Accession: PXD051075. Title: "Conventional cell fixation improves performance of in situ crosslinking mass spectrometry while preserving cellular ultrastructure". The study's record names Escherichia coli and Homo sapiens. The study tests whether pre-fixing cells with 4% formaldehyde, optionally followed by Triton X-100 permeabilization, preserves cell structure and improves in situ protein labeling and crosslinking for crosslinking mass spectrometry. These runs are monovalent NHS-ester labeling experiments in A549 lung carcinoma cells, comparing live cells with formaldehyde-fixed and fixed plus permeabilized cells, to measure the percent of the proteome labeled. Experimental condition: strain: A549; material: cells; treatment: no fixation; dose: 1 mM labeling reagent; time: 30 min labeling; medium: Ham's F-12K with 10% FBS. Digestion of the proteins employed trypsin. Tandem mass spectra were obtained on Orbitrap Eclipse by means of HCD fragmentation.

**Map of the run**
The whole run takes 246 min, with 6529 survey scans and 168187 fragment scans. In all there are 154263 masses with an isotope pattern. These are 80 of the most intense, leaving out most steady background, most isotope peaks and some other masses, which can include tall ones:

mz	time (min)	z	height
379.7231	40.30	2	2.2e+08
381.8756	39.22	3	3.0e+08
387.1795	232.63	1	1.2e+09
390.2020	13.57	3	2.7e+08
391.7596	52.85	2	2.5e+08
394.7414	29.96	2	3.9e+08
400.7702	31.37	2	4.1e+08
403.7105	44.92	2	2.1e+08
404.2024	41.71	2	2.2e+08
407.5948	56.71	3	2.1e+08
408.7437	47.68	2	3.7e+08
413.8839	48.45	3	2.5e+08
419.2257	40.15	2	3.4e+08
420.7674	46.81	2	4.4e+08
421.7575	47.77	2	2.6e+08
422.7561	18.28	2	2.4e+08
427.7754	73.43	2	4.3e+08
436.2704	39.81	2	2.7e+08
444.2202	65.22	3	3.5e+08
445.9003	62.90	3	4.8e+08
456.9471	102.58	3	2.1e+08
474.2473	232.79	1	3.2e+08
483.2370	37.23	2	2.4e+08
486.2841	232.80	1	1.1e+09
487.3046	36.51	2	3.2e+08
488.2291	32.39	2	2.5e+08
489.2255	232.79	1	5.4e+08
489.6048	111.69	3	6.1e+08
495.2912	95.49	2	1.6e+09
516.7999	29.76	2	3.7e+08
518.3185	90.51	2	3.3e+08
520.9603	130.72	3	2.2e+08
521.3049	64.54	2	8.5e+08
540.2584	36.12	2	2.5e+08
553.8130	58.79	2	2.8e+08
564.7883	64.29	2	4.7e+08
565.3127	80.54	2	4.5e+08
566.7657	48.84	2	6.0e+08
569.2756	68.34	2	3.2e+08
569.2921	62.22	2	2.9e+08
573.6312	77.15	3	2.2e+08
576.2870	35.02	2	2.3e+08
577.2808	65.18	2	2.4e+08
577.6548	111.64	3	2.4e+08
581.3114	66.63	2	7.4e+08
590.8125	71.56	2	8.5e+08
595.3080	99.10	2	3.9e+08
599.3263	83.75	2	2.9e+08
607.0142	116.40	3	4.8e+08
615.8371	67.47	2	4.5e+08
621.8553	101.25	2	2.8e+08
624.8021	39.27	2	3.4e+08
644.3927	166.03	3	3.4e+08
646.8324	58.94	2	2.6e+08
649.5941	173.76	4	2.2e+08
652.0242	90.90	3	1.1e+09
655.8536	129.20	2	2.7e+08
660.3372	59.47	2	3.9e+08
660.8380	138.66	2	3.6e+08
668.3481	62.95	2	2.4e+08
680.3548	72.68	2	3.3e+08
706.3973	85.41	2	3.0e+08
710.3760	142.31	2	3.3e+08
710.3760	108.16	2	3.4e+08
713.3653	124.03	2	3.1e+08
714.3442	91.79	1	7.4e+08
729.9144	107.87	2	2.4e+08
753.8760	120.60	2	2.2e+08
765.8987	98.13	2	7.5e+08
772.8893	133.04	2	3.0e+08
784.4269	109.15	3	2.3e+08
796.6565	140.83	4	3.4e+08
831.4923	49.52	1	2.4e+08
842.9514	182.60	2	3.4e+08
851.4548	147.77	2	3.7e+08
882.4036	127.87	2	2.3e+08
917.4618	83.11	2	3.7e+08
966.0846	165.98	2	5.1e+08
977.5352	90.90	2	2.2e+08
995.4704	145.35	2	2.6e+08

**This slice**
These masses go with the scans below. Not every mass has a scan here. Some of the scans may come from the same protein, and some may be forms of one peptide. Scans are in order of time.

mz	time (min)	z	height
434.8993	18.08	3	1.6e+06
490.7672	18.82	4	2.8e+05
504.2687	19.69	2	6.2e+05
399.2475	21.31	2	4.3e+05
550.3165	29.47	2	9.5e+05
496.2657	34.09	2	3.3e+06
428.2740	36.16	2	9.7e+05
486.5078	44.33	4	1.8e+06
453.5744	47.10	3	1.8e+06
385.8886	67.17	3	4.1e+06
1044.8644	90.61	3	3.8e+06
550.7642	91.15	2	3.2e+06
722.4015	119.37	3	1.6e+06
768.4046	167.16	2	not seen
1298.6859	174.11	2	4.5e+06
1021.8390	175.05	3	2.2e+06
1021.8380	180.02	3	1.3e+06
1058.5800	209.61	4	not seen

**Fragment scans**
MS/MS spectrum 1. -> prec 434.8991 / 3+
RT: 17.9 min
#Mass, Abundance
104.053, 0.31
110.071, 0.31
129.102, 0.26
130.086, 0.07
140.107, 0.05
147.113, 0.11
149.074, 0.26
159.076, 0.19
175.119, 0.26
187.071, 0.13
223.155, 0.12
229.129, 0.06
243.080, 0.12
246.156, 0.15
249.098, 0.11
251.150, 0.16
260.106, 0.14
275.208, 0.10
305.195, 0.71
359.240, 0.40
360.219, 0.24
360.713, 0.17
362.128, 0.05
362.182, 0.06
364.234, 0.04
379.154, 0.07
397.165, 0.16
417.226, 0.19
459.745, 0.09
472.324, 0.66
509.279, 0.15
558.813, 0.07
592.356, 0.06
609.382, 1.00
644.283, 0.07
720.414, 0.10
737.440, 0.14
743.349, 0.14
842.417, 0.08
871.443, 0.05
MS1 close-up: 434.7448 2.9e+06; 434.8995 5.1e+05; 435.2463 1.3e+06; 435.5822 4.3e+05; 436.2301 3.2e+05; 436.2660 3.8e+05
Interpretation: DAVVGRPSMDKK [0.90]
Protein: Atlastin-3 (ATL3, Q6DD88)
Ion assignments:
immonium M 104.053
y1-H2O 129.102
a2 159.076
y9 2+ 509.279
b2 187.071
y1 147.113
y2 275.208
y8 2+ 459.745
y1-NH3 130.086
y10 2+ 558.813
Probably co-isolated: MQHLIAR, 2+, precursor 434.74. Ions: y1 175.119, y2 246.156, b2 260.106, y3 359.240, b3 397.165, y4 472.324, y5 609.382, y6 737.440

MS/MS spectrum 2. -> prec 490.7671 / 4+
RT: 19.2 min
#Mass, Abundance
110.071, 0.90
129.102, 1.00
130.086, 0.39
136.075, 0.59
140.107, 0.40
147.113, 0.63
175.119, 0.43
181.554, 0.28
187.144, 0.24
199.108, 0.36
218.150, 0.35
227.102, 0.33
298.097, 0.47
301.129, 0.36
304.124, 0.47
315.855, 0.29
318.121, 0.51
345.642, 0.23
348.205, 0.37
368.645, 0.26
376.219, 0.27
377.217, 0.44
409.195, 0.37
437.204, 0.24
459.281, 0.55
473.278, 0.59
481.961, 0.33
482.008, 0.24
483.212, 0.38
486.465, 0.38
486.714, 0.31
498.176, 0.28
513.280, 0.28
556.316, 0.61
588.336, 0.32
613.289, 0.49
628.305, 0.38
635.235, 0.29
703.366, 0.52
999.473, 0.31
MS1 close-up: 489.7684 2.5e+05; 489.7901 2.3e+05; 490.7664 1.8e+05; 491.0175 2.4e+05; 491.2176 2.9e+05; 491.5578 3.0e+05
Interpretation: RRPRPPNAPSQDGK[Propionyl]EAK [0.40]
Protein: Y-box-binding protein 3 (YBX3, P16989), if the peptide is right
Ion assignments:
y1-H2O 129.102
y1 147.113
b10-H2O 2+ 556.316
b8 2+ 473.278
y6 703.366
b10 3+ 377.217
y1-NH3 130.086
b9 3+ 348.205
y2 218.150
y5 588.336
b8 3+ 315.855

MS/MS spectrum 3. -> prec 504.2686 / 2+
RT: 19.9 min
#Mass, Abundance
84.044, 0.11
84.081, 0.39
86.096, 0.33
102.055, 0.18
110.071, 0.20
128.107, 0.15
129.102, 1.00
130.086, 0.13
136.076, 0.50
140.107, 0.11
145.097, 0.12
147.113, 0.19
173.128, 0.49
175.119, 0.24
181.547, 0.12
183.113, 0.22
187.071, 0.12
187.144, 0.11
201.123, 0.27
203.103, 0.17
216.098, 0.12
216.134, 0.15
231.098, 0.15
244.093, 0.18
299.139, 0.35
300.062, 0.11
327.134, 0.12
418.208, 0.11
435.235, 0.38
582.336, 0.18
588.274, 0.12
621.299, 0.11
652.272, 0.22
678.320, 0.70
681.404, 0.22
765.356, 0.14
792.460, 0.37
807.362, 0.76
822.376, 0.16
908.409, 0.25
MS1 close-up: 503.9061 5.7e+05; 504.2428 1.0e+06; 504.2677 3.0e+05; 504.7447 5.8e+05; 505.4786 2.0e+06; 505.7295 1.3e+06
Interpretation: YYVGHK[Propionyl]GK [0.40]
Protein: Protein mago nashi homolog 2 (MAGOHB, Q96A72) (or a close relative), if the peptide is right
Ion assignments:
y1-H2O 129.102
immonium Y 136.076
immonium K-NH3 84.081
a2 299.139
y6 681.404
immonium H 110.071
y1 147.113
y5 582.336
y1-NH3 130.086
b2 327.134

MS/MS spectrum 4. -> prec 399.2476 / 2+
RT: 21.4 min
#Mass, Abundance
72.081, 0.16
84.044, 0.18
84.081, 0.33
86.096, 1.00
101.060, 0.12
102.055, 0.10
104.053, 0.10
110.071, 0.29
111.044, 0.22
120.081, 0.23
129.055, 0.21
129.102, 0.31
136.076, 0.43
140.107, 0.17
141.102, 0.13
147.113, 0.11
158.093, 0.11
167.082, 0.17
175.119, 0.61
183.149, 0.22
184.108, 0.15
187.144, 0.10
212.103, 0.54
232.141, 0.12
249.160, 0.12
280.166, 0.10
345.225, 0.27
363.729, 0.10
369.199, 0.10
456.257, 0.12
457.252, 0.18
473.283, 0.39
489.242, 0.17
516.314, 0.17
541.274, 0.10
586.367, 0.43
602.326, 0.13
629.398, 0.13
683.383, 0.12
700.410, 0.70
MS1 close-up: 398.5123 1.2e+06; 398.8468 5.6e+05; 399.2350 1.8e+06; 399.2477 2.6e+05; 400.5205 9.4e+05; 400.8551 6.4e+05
Interpretation: APLAGK[Propionyl]GK [0.75]
Protein: Probable ribosome biogenesis protein RLP24 (RSL24D1, Q9UHA3), if the peptide is right
Ion assignments:
immonium L/I 86.096
immonium K-NH3 84.081
y1-H2O 129.102
y5 516.314
a2 141.102
y6 629.398
y1 147.113
y7 2+ 363.729

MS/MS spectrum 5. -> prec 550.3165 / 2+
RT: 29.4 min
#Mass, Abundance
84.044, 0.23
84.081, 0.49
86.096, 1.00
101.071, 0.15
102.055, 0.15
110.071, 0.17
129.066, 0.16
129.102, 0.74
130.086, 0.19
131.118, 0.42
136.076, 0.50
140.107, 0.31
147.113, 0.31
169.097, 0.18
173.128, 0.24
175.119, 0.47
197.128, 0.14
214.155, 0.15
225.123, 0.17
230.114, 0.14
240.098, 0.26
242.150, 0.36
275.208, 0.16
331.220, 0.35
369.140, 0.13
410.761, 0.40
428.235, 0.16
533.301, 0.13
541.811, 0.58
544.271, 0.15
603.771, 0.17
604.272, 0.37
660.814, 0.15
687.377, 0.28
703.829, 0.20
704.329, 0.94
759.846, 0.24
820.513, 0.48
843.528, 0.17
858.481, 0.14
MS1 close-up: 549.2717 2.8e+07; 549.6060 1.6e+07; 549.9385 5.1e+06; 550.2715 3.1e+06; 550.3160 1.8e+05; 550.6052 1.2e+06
Interpretation: QLALDHFKK [0.90]
Protein: Atlastin-3 (ATL3, Q6DD88)
Ion assignments:
immonium L/I 86.096
y1-H2O 129.102
prec-NH3 2+ 541.811
immonium K-NH3 84.081
b2 242.150
y1 147.113
immonium Q-NH3 84.044
y1-NH3 130.086
b2-NH3 225.123
immonium H 110.071
y2 275.208
a2 214.155
a1 101.071
y7 858.481

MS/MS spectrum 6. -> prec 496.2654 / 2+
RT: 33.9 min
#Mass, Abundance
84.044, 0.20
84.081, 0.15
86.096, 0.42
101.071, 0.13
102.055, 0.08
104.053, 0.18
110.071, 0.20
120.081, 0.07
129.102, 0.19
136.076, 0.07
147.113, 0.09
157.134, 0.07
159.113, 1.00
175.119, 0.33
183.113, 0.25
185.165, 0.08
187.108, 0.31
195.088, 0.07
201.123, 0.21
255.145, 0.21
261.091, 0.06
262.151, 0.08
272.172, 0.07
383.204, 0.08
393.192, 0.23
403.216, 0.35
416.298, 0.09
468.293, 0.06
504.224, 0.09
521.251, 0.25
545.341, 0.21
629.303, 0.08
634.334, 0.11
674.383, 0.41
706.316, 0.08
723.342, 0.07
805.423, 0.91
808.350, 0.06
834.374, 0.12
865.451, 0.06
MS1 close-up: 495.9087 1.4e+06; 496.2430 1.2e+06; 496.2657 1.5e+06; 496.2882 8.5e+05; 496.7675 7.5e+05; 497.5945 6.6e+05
Interpretation: SVMEELKR [0.99]
Protein: Protein mago nashi homolog 2 (MAGOHB, Q96A72) (or a close relative)
Ion assignments:
a2 159.113
y6 805.423
immonium L/I 86.096
y5 674.383
y6 2+ 403.216
y1 175.119
b2 187.108
y4 545.341
immonium E-H2O 84.044
immonium M 104.053
immonium K-NH3 84.081
y3 416.298
immonium E 102.055
int. ME 261.091

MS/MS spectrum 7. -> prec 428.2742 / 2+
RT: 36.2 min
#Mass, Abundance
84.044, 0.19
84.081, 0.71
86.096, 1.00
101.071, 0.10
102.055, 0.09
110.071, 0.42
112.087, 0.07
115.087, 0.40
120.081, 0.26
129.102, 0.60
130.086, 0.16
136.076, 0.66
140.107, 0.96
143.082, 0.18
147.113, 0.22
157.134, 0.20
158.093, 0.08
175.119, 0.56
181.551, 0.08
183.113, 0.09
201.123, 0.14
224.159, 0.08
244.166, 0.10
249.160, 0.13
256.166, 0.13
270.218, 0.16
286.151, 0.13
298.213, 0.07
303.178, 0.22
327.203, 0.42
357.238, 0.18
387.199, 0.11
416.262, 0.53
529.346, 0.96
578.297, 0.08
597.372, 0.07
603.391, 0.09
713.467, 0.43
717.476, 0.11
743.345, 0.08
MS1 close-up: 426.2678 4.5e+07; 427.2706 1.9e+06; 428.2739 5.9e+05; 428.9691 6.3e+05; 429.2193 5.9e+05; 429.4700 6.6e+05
Interpretation: AAK[Propionyl]LIQR [0.90]
Protein: E3 SUMO-protein ligase RanBP2 (RANBP2, P49792) (or a close relative)
Ion assignments:
immonium L/I 86.096
y4 529.346
y1 175.119
y3 416.262
y5 713.467
b3 327.203
a2 115.087
y2 303.178
immonium Q-NH3 84.044
b2 143.082
y5 2+ 357.238
int. K[Propionyl]L-CO 270.218
int. AK[Propionyl] 256.166
y2-NH3 286.151
immonium Q 101.071
y1-NH3 158.093
int. K[Propionyl]L 298.213
immonium R-NH3 112.087

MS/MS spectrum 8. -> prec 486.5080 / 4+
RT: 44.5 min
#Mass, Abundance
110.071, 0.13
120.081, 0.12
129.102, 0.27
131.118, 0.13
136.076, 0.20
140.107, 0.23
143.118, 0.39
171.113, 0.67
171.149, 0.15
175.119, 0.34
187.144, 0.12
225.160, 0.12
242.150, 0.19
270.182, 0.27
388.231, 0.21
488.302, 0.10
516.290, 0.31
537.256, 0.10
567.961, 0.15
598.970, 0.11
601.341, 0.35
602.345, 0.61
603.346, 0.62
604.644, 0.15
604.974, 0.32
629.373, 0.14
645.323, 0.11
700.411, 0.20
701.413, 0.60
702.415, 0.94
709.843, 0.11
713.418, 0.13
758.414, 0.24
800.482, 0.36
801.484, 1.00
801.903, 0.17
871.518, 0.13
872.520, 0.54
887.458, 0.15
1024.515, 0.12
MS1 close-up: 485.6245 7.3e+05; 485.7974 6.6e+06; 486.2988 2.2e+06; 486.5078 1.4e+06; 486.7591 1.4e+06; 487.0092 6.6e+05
Interpretation: LQVK[Propionyl]EHQHEEIQNVR [0.90]
Protein: Atlastin-3 (ATL3, Q6DD88)
Ion assignments:
y1 175.119
y4 516.290
y6 758.414
y3 388.231
b2 242.150
y12 2+ 801.903
y7 887.458
y13 3+ 567.961
y5 629.373
immonium H 110.071
y8 1024.515
y11 2+ 709.843
y10 2+ 645.323

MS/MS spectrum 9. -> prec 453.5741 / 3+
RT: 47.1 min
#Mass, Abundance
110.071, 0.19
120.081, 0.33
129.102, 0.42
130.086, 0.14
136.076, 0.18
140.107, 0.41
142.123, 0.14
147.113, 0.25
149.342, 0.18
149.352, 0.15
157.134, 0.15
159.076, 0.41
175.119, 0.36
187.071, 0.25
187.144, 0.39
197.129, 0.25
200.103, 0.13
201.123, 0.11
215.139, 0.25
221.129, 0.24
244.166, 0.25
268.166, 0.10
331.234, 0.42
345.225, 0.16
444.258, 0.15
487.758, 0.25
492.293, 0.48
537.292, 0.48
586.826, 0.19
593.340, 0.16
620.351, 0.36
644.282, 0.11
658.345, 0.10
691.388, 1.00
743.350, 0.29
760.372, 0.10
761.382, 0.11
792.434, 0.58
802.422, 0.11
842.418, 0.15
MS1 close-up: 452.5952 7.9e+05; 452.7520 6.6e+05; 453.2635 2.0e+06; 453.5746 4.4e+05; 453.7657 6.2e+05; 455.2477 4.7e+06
Relative to scan 1, this peptide measures about 56.03 Da heavier. Shared peaks include that scan's b2 and y1. Moved by the same mass, divided by the ion's charge: scan 1's y2 to 331.234, y8 2+ to 487.758, y9 2+ to 537.292, y10 2+ to 586.826.
Interpretation: DAVVGRPSMDK[Propionyl]K [0.90]
Protein: Atlastin-3 (ATL3, Q6DD88)
Ion assignments:
y9 2+ 537.292
y1-H2O 129.102
y2 331.234
a2 159.076
y8 2+ 487.758
b2 187.071
y1 147.113
y10 2+ 586.826
y1-NH3 130.086
y6 761.382

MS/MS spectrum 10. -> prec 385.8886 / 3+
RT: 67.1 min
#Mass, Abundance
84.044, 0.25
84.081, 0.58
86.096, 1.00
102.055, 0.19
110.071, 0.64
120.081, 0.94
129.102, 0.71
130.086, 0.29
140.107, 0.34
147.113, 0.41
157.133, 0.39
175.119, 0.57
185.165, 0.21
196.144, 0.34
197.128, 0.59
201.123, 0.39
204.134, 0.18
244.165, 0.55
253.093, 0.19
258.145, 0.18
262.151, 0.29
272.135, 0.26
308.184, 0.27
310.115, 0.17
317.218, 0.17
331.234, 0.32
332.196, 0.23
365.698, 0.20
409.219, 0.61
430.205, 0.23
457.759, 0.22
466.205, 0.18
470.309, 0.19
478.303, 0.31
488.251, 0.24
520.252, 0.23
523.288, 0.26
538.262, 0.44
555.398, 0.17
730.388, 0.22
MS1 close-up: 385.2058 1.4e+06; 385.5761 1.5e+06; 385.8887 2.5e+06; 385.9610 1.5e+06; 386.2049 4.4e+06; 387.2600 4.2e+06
Interpretation: QLALDHFK[Propionyl]K [0.90]
Protein: Atlastin-3 (ATL3, Q6DD88)
Ion assignments:
immonium L/I 86.096
immonium F 120.081
y1-H2O 129.102
immonium H 110.071
immonium K-NH3 84.081
y1 147.113
y2 331.234
y3 478.303
y1-NH3 130.086
y4 2+ 308.184
b5-H2O 523.288
immonium Q-NH3 84.044
y5 730.388
y7 2+ 457.759
y5 2+ 365.698

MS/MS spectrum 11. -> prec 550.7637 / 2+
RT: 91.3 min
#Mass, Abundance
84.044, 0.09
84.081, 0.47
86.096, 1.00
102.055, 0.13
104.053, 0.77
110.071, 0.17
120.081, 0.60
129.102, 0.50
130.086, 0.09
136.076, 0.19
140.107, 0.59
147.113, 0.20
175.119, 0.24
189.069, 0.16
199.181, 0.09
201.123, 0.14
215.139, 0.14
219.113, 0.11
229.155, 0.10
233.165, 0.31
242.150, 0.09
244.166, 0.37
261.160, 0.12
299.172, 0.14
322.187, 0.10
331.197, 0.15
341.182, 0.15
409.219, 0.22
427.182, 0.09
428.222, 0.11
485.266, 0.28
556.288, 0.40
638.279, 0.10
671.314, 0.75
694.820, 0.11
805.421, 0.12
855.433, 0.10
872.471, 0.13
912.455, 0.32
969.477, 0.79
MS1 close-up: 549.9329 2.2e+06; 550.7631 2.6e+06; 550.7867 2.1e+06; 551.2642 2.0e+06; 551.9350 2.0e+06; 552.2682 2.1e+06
Interpretation: MGGK[Propionyl]DFSFR [0.90]
Protein: Atlastin-3 (ATL3, Q6DD88)
Ion assignments:
y8 969.477
immonium M 104.053
y5 671.314
immonium F 120.081
y4 556.288
y7 912.455
y1 175.119
y3 409.219
b2 189.069
int. GGK[Propionyl] 299.172
y6 2+ 428.222
y2 322.187
y6 855.433
int. GK[Propionyl] 242.150

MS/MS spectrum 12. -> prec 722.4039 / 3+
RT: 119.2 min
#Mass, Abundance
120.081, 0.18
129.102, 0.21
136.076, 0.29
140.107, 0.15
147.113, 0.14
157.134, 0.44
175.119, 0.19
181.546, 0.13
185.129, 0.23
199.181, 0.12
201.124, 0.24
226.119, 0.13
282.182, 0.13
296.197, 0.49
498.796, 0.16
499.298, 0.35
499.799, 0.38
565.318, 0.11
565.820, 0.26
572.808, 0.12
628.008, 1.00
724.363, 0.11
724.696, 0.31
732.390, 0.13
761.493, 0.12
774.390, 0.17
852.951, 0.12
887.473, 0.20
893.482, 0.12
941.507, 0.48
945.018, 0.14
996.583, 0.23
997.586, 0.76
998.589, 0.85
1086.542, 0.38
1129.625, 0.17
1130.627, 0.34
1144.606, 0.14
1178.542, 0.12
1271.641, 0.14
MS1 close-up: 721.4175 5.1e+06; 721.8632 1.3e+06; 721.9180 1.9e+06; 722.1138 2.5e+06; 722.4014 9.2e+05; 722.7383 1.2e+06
Interpretation: LGLPPK[Propionyl]IVIGYQSHADTATK [0.40]
Protein: Eukaryotic translation initiation factor 4E (EIF4E, P06730), if the peptide is right
Ion assignments:
y17 3+ 628.008
y17 2+ 941.507
immonium Y 136.076
y1-H2O 129.102
y1 147.113
y11 1178.542

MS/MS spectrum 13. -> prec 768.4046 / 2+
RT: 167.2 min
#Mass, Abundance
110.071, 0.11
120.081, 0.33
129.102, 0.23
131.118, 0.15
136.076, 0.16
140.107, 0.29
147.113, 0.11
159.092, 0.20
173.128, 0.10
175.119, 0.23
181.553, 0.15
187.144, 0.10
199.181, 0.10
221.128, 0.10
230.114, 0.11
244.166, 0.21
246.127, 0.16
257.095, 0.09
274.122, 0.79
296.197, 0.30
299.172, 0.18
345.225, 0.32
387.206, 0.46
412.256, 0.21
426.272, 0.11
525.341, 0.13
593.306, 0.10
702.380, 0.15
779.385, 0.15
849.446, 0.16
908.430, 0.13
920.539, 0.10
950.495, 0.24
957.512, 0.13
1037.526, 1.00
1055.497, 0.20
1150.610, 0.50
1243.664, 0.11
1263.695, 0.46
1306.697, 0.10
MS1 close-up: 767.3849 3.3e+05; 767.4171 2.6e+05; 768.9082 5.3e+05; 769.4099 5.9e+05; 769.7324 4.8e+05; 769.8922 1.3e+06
Interpretation: unassigned
Some peaks fit a peptide that may have been co-isolated: LC[Carbamidomethyl]LISTFLEDGIR, 2+, precursor 768.91. Ions: y1 175.119, b2 274.122, y3 345.225, b3 387.206, y6 702.380, y7 849.446, y8 950.495, y9 1037.526, y10 1150.610, y11 1263.695

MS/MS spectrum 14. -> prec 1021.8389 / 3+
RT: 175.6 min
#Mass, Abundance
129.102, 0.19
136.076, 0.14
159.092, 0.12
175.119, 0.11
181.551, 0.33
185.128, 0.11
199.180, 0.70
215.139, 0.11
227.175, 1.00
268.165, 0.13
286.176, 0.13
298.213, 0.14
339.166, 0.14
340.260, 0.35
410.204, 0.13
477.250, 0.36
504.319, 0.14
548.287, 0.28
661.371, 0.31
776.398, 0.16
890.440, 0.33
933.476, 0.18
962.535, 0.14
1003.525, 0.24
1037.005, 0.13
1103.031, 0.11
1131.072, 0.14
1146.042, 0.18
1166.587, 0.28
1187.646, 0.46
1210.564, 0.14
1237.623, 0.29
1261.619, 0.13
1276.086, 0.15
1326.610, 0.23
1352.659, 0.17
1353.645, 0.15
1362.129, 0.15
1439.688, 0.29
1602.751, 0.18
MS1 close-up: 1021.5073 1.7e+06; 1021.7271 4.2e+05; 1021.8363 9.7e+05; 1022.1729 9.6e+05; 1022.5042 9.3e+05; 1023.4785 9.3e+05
Interpretation: ELGGAIDFGAAYVLEQ[Deamidated]ASSHIGNSTQATVR [0.40]
Protein: Atlastin-3 (ATL3, Q6DD88), if the peptide is right
Ion assignments:
y11-NH3 1166.587
y9 933.476
immonium Y 136.076
b4-H2O 339.166
y22 2+ 1131.072
b5-H2O 410.204
a2 215.139
y1 175.119

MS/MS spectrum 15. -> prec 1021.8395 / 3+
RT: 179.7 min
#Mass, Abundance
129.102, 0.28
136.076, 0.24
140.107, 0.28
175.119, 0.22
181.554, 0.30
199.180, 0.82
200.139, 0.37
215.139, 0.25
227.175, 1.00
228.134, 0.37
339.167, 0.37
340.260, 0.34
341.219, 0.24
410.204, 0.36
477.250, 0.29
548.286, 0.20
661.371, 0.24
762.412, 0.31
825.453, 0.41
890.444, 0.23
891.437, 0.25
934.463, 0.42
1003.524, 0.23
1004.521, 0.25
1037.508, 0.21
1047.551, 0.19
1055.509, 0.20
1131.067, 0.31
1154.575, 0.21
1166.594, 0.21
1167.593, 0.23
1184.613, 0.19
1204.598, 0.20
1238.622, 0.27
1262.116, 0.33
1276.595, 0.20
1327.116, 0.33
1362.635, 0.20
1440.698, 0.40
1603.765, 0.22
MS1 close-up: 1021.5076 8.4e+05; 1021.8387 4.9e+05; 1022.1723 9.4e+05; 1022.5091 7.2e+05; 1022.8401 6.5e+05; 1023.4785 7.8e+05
Interpretation: ELGGAIDFGAAYVLEQASSHIGN[Deamidated]STQATVR [0.85]
Protein: Atlastin-3 (ATL3, Q6DD88)
Ion assignments:
y9 934.463
b4-H2O 339.167
int. LGG 228.134
b5-H2O 410.204
y24 2+ 1262.116
y7 762.412
y22 2+ 1131.067
y17-H2O 2+ 891.437
a2 215.139
immonium Y 136.076
y11-NH3 1167.593
y1 175.119
y11-H2O 1166.594
y23 2+ 1204.598
y10 1047.551
y11 1184.613

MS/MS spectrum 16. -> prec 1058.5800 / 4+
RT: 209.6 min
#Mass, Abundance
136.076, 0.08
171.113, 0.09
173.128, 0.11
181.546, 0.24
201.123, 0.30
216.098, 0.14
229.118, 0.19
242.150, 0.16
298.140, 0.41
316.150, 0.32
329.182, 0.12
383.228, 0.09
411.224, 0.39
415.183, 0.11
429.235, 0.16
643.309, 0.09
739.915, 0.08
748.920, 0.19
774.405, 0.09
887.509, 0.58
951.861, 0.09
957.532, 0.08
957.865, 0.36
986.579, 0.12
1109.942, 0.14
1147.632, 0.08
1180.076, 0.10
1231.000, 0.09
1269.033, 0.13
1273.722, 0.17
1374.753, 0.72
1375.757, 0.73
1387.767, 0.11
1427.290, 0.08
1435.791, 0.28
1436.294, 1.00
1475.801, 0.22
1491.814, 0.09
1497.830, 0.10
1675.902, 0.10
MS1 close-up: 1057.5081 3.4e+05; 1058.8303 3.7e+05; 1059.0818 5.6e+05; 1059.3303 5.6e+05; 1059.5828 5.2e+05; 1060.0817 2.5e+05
Interpretation: DLSILSYLSQLQPPMPKPLSPLHSLTPYQVPFNAVALR [0.60]
Protein: Polynucleotide 5'-hydroxyl-kinase NOL9 (NOL9, Q5SY16), if the peptide is right
Ion assignments:
y12 13C 1375.757
y12 1374.753
y8 887.509
b3-H2O 298.140
b4-H2O 411.224
b3 316.150
a2 201.123
y26 2+ 1435.791
y13 1475.801
b2 229.118
b4 429.235
int. QL 242.150
int. SQ 216.098
y9 986.579
int. LSQ 329.182
y15 1675.902
b7-H2O 774.405
int. AV 171.113
immonium Y 136.076
y26 3+ 957.532
y26-NH3 2+ 1427.290

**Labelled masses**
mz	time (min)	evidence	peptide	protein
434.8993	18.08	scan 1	DAVVGRPSMDKK	ATL3
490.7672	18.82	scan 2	RRPRPPNAPSQDGK[Propionyl]EAK (only a guess)	YBX3, if the peptide is right
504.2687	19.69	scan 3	YYVGHK[Propionyl]GK (only a guess)	MAGOHB (or a close relative), if the peptide is right
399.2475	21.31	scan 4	APLAGK[Propionyl]GK (uncertain)	RSL24D1, if the peptide is right
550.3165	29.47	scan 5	QLALDHFKK	ATL3
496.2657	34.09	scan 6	SVMEELKR	MAGOHB (or a close relative)
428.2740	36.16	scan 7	AAK[Propionyl]LIQR	RANBP2 (or a close relative)
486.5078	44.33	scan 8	LQVK[Propionyl]EHQHEEIQNVR	ATL3
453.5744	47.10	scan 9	DAVVGRPSMDK[Propionyl]K	ATL3
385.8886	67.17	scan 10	QLALDHFK[Propionyl]K	ATL3
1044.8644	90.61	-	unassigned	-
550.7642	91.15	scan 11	MGGK[Propionyl]DFSFR	ATL3
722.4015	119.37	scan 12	LGLPPK[Propionyl]IVIGYQSHADTATK (only a guess)	EIF4E, if the peptide is right
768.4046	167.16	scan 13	unassigned	-
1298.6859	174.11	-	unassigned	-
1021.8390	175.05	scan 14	ELGGAIDFGAAYVLEQ[Deamidated]ASSHIGNSTQATVR (only a guess)	ATL3, if the peptide is right
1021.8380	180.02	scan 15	ELGGAIDFGAAYVLEQASSHIGN[Deamidated]STQATVR	ATL3
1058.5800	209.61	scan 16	DLSILSYLSQLQPPMPKPLSPLHSLTPYQVPFNAVALR (uncertain)	NOL9, if the peptide is right

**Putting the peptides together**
- Scans 1, 5, 8, 9, 10, 11 and 15: 5 peptides of Atlastin-3 (ATL3, Q6DD88). These scans cover residues 236-250, 392-400, 404-412 and 498-539 of its 541 residues. Scan 14 may belong here too.